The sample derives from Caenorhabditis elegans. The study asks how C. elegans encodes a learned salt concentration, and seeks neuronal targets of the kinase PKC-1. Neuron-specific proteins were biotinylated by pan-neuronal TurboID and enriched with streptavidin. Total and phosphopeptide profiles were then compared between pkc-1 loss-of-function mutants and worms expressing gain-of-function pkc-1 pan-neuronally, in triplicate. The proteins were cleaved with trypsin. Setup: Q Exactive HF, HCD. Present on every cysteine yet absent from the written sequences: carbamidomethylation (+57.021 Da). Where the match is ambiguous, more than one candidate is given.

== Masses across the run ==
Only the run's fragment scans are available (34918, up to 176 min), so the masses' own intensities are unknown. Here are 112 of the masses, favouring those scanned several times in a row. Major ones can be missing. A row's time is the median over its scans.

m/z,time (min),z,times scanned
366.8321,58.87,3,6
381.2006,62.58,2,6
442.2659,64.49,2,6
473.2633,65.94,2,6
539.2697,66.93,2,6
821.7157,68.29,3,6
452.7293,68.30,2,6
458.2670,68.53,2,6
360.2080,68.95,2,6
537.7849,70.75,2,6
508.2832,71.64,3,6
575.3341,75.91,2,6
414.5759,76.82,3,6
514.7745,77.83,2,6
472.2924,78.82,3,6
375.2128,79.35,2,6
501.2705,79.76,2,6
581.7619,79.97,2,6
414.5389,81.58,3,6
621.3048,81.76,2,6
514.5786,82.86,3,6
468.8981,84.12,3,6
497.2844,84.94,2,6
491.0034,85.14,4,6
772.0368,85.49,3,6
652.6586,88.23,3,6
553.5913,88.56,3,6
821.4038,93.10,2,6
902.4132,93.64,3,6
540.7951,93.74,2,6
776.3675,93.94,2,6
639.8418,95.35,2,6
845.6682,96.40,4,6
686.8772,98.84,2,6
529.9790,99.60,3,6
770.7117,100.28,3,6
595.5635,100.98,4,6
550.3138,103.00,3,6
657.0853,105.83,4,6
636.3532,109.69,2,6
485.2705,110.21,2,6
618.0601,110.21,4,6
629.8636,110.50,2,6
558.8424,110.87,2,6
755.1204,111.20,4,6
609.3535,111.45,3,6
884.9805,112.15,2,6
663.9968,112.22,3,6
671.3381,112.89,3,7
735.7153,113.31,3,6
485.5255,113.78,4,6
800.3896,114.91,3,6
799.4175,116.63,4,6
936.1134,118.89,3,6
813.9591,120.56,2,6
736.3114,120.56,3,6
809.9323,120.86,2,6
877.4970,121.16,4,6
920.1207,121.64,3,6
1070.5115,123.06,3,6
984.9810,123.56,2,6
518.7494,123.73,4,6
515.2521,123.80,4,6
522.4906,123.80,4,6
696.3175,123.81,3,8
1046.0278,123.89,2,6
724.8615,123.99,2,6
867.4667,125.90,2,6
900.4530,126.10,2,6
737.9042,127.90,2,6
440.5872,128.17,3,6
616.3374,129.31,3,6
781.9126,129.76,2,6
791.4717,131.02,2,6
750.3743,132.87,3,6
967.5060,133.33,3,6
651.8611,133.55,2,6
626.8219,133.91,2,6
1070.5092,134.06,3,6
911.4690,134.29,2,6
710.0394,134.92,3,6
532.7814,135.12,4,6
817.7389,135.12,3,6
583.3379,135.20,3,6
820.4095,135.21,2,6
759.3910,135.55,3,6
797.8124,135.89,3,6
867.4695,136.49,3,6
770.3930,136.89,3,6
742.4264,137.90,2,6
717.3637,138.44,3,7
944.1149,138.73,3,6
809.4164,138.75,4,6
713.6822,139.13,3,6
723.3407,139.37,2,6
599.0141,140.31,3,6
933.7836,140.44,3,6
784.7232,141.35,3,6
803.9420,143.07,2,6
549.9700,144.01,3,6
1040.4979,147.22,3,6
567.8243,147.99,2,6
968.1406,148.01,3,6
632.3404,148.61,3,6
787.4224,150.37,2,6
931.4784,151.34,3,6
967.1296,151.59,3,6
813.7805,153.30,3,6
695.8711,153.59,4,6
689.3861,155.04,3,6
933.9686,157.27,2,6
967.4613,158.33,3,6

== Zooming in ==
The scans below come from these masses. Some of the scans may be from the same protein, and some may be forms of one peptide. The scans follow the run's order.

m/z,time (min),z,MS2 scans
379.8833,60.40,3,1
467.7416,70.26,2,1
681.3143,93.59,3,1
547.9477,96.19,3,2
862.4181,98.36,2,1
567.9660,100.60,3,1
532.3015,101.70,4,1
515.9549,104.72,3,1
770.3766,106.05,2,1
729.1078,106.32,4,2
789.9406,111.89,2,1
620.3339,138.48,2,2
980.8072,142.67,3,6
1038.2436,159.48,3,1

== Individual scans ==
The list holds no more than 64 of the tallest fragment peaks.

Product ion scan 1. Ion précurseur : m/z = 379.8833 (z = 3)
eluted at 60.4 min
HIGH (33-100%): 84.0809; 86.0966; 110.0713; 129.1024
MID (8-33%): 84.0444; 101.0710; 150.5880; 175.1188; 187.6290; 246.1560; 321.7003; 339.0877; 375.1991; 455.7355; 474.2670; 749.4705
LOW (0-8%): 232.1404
Interpreted peaks: [(86.10, "immonium L/I"), (84.08, "immonium K-NH3"), (110.07, "immonium H"), (474.27, "y4"), (84.04, "immonium E-H2O"), (175.12, "y1"), (375.20, "y3"), (455.74, "y8(2+)"), (246.16, "y2")]
Match: KVADHLVEAR, 0.99

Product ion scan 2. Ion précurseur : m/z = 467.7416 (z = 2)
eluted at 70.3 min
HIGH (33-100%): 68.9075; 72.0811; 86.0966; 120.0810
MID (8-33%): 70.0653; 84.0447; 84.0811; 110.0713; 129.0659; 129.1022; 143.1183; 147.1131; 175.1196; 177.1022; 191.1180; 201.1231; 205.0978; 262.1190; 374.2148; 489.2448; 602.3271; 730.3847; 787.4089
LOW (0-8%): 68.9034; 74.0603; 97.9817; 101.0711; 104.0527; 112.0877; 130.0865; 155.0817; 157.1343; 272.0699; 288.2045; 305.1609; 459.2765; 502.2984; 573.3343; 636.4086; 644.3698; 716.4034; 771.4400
Interpreted peaks: [(120.08, "immonium F"), (86.10, "immonium L/I"), (787.41, "y9"), (374.21, "y4"), (175.12, "y1"), (262.12, "b3"), (489.24, "y5"), (602.33, "y6"), (730.38, "y8"), (205.10, "b2"), (177.10, "a2"), (129.07, "internal-GA"), (101.07, "internal-GA-CO"), (112.09, "immonium R-NH3")]
Match: FGGALDGAAR, 0.99

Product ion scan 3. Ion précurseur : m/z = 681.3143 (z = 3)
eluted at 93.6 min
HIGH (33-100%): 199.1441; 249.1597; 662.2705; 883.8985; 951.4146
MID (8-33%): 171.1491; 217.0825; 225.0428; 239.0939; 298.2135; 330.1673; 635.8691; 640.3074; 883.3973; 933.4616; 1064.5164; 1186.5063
Interpreted peaks: [(249.16, "a2"), (662.27, "y11(2+)"), (883.90, "b15(2+)"), (883.40, "y15(2+)"), (640.31, "y5"), (217.08, "internal-SE"), (330.17, "internal-ISE")]
Match: YISEILHDDCGVYSNTR, 0.90

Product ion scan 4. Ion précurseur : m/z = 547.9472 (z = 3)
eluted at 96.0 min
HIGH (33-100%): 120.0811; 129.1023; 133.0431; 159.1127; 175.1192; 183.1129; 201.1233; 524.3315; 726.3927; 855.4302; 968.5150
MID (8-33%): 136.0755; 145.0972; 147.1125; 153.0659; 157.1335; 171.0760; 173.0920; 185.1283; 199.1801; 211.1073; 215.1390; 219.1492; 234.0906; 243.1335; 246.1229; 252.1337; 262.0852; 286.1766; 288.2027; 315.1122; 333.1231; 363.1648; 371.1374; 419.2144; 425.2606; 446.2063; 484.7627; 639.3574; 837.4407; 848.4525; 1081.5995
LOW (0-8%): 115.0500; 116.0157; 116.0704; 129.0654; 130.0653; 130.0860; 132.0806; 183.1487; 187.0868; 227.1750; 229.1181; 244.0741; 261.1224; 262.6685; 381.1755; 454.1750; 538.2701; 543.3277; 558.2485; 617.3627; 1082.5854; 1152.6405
Interpreted peaks: [(855.43, "y7"), (201.12, "a2"), (726.39, "y6"), (133.04, "immonium C(cam)"), (968.52, "y8"), (524.33, "y4"), (175.12, "y1"), (333.12, "internal-CTA"), (425.26, "y3"), (286.18, "internal-TAL"), (211.11, "b2-H2O"), (371.14, "b3-H2O"), (315.11, "internal-CTA-H2O"), (419.21, "y7-H2O(2+)"), (484.76, "y8(2+)"), (639.36, "y5"), (1081.60, "y9"), (446.21, "internal-CTAL"), (288.20, "y2"), (262.67, "y4(2+)"), (229.12, "b2"), (1152.64, "y10")]
Match: EVCTALIESDVHIR, 0.99

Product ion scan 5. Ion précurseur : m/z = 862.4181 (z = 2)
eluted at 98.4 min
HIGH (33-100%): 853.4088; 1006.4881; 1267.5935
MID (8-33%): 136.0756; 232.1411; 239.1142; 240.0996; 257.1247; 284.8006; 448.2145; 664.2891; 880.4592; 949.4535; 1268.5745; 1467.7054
Interpreted peaks: [(1267.59, "y12"), (853.41, "precursor-H2O(2+)"), (1006.49, "y10"), (1467.71, "y14"), (949.45, "y9"), (664.29, "y6"), (239.11, "b2-H2O"), (257.12, "b2"), (240.10, "b2-NH3"), (232.14, "y2"), (448.21, "y4")]
Match: QQSINFGSVVTDSEGR, 0.90

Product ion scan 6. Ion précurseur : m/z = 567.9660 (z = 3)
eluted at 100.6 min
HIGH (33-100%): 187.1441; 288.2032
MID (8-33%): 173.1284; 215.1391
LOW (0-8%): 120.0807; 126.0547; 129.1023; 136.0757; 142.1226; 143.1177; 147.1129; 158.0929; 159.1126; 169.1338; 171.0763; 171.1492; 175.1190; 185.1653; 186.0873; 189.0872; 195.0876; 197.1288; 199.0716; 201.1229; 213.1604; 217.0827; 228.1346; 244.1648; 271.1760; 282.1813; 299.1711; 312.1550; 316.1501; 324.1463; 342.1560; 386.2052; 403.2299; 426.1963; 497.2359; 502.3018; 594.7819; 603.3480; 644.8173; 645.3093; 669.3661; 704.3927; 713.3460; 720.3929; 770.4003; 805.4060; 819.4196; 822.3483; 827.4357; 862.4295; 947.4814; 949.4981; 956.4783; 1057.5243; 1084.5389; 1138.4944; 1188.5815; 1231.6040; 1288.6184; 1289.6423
Interpreted peaks: [(187.14, "a2"), (215.14, "b2"), (129.10, "y1-H2O"), (1057.52, "y10"), (827.44, "y8"), (669.37, "y6"), (147.11, "y1"), (956.48, "y9"), (197.13, "b2-H2O"), (594.78, "y11(2+)")]
Match: TLLSVMTEGTPRPDGK, 0.99
Probably mixed in: TIESLNALHGFHQDTTVDLR (4+, m/z 567.54): y1 175.12, y2 288.20, y3 403.23, y5 603.35, y6 704.39, y7 819.42, y8 947.48, y9 1084.54, y10 1231.60, y11 1288.62

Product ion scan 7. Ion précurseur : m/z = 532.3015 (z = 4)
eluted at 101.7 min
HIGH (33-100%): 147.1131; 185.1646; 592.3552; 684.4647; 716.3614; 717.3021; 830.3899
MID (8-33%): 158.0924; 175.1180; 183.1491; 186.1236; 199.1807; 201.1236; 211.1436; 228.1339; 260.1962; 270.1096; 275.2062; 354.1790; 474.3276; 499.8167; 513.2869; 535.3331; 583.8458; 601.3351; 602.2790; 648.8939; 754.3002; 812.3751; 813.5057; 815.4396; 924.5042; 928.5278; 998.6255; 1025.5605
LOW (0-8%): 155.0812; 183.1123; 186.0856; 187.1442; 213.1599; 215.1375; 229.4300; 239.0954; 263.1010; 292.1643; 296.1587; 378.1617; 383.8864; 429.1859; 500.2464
Interpreted peaks: [(717.30, "b7"), (830.39, "b8"), (592.36, "y11(2+)"), (684.46, "y6"), (147.11, "y1"), (183.15, "internal-PI-CO"), (813.51, "y7"), (260.20, "y2"), (186.12, "b2"), (535.33, "y10(2+)"), (602.28, "b6"), (499.82, "y9(2+)"), (474.33, "y4"), (158.09, "internal-NA-CO"), (998.63, "y9"), (211.14, "internal-PI"), (583.85, "y11-NH3(2+)"), (648.89, "y12(2+)"), (812.38, "b8-H2O"), (228.13, "internal-IN"), (187.14, "y3(2+)"), (186.09, "internal-NA"), (215.14, "internal-IT")]
Match: KGTEDADLINAGKEPITLLK, 0.90

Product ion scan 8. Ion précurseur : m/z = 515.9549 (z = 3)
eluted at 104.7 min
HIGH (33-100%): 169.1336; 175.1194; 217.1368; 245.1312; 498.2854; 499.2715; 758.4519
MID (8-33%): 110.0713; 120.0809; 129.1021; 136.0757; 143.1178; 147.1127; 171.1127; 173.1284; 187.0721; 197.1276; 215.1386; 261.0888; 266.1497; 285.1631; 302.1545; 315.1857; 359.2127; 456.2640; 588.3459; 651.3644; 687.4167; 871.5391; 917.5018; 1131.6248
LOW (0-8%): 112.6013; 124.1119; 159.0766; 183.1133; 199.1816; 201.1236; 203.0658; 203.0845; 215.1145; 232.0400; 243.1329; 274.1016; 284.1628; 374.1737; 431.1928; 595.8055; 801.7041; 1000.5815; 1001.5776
Interpreted peaks: [(217.14, "a2"), (758.45, "y7"), (245.13, "b2"), (871.54, "y8"), (588.35, "y5"), (687.42, "y6"), (129.10, "y1-H2O"), (1131.62, "y10"), (147.11, "y1"), (651.36, "y12(2+)"), (302.15, "internal-MAV"), (1001.58, "y9 iso1"), (1000.58, "y9"), (374.17, "internal-MEL"), (431.19, "internal-AVME")]
Match: LMAVMELAVSRPTK, 0.99

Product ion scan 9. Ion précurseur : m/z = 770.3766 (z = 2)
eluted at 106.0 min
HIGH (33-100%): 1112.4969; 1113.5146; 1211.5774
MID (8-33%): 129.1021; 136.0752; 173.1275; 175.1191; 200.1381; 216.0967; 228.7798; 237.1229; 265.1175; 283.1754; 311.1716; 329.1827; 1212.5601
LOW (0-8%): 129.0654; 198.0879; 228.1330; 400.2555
Interpreted peaks: [(1112.50, "y10"), (1211.58, "y11"), (216.10, "b3"), (311.17, "b4-H2O"), (175.12, "y1"), (329.18, "b4"), (198.09, "b3-H2O"), (129.07, "b2")]
Match: GASIVGSDESFAMIR, 0.90

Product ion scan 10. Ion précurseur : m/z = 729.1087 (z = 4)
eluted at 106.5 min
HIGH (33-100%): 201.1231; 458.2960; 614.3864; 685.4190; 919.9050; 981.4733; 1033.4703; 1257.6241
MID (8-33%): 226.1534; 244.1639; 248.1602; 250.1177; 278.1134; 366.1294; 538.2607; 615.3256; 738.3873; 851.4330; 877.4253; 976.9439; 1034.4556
Interpreted peaks: [(458.30, "y4"), (614.39, "y6"), (919.91, "b16(2+)"), (685.42, "y7"), (1033.47, "b18(2+)"), (201.12, "internal-SI"), (248.16, "y2"), (250.12, "internal-NY-CO"), (278.11, "internal-NY"), (226.15, "b2")]
Match: KPASFMTSICDERGEELNYAGVPITK, 0.90

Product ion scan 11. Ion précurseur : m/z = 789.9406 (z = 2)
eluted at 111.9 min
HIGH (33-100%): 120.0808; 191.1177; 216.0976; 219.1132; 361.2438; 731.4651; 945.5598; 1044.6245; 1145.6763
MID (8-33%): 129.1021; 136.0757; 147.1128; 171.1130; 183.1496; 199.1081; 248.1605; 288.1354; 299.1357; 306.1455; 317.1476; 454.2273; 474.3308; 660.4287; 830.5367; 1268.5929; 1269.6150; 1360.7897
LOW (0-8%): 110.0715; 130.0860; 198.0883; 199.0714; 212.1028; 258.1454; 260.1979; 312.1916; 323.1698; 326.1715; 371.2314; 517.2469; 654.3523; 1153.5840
Interpreted peaks: [(191.12, "a2"), (945.56, "y9"), (120.08, "immonium F"), (219.11, "b2"), (1145.68, "y11"), (731.47, "y7"), (1044.62, "y10"), (216.10, "internal-SQ"), (361.24, "y3"), (248.16, "y2"), (129.10, "y1-H2O"), (474.33, "y4"), (171.11, "internal-VA"), (830.54, "y8"), (147.11, "y1"), (299.14, "internal-SQT-H2O"), (660.43, "y6"), (317.15, "internal-SQT"), (288.14, "b3-H2O"), (306.15, "b3"), (198.09, "internal-SQ-H2O"), (371.23, "internal-ASVI"), (258.15, "internal-VAS"), (517.25, "b5-H2O"), (130.09, "y1-NH3")]
Match: AFSQTVDVASVIITK, 0.99

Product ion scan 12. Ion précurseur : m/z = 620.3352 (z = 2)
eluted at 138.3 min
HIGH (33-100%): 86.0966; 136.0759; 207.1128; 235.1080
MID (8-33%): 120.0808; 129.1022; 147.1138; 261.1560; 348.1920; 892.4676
Interpreted peaks: [(86.10, "immonium L/I"), (207.11, "a2"), (235.11, "b2"), (136.08, "immonium Y"), (348.19, "b3"), (261.16, "y2"), (120.08, "immonium F"), (147.11, "y1"), (129.10, "y1-H2O")]
Match: AYLLEELFNK, 0.90

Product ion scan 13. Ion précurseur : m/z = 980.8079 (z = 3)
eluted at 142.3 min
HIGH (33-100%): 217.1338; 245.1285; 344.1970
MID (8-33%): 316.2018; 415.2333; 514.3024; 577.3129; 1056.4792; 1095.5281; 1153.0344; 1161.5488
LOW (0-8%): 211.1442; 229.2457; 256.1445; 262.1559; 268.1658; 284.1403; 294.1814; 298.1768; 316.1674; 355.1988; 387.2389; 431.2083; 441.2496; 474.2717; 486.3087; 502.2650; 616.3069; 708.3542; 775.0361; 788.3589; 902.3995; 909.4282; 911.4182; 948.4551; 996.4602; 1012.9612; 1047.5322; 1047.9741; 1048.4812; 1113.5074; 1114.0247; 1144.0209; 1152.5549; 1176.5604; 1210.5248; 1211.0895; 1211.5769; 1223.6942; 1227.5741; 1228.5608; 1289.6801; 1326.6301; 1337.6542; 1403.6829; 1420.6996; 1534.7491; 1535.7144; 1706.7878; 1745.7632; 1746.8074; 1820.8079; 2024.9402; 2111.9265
Interpreted peaks: no assignments
Match: unidentified

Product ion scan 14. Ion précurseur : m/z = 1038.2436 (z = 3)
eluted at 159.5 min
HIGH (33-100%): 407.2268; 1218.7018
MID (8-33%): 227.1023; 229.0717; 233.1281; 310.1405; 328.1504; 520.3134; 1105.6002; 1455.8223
Interpreted peaks: [(407.23, "y3"), (1218.70, "y10"), (1105.60, "y9"), (520.31, "y4"), (227.10, "internal-PE"), (310.14, "internal-PET-H2O"), (328.15, "internal-PET")]
Match: LTPSLTILGSDVSVAPETIILNCVVLPYK, 0.60

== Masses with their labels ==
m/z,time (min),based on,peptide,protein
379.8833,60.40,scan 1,KVADHLVEAR,cogc-8
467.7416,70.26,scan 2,FGGALDGAAR,acly-1
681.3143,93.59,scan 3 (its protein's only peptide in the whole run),YISEILHDDCGVYSNTR,hxk-2 (rests on one peptide)
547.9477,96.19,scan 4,EVCTALIESDVHIR,Signal recognition particle 54 kDa protein (G5EE80)
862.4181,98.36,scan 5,QQSINFGSVVTDSEGR,Nucleotidyl transferase domain-containing protein (Q9N4V3)
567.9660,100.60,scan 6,TLLSVMTEGTPRPDGK,acly-1
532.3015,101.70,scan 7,KGTEDADLINAGKEPITLLK,C05C10.3
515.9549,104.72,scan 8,LMAVMELAVSRPTK,rpn-9
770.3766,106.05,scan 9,GASIVGSDESFAMIR,C05C10.3
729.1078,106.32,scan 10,KPASFMTSICDERGEELNYAGVPITK,acly-1
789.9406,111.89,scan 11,AFSQTVDVASVIITK,Signal recognition particle 54 kDa protein (G5EE80)
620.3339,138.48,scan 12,AYLLEELFNK,cogc-8
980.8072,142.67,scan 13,unassigned,-
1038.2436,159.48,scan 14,LTPSLTILGSDVSVAPETIILNCVVLPYK (uncertain),"Nucleotidyl transferase domain-containing protein (Q9N4V3), if the peptide is right"

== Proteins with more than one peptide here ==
- Scans 1 and 12: 2 peptides of Conserved oligomeric Golgi complex subunit 8 (cogc-8, O44502). These scans cover residues 158-177 of its 743 residues.
- Scans 2, 6 and 10: 3 peptides of Probable ATP-citrate synthase (acly-1, P53585). These scans cover residues 333-348, 836-861 and 935-944 of its 1106 residues.
- Scans 4 and 11: 2 peptides of Signal recognition particle 54 kDa protein (CELE_F21D5.7, G5EE80). These scans cover residues 34-47 and 235-249 of its 496 residues.
- Scans 7 and 9: 2 peptides of Probable succinyl-CoA:3-ketoacid coenzyme A transferase, mitochondrial (C05C10.3, Q09450). These scans cover residues 354-388 of its 521 residues.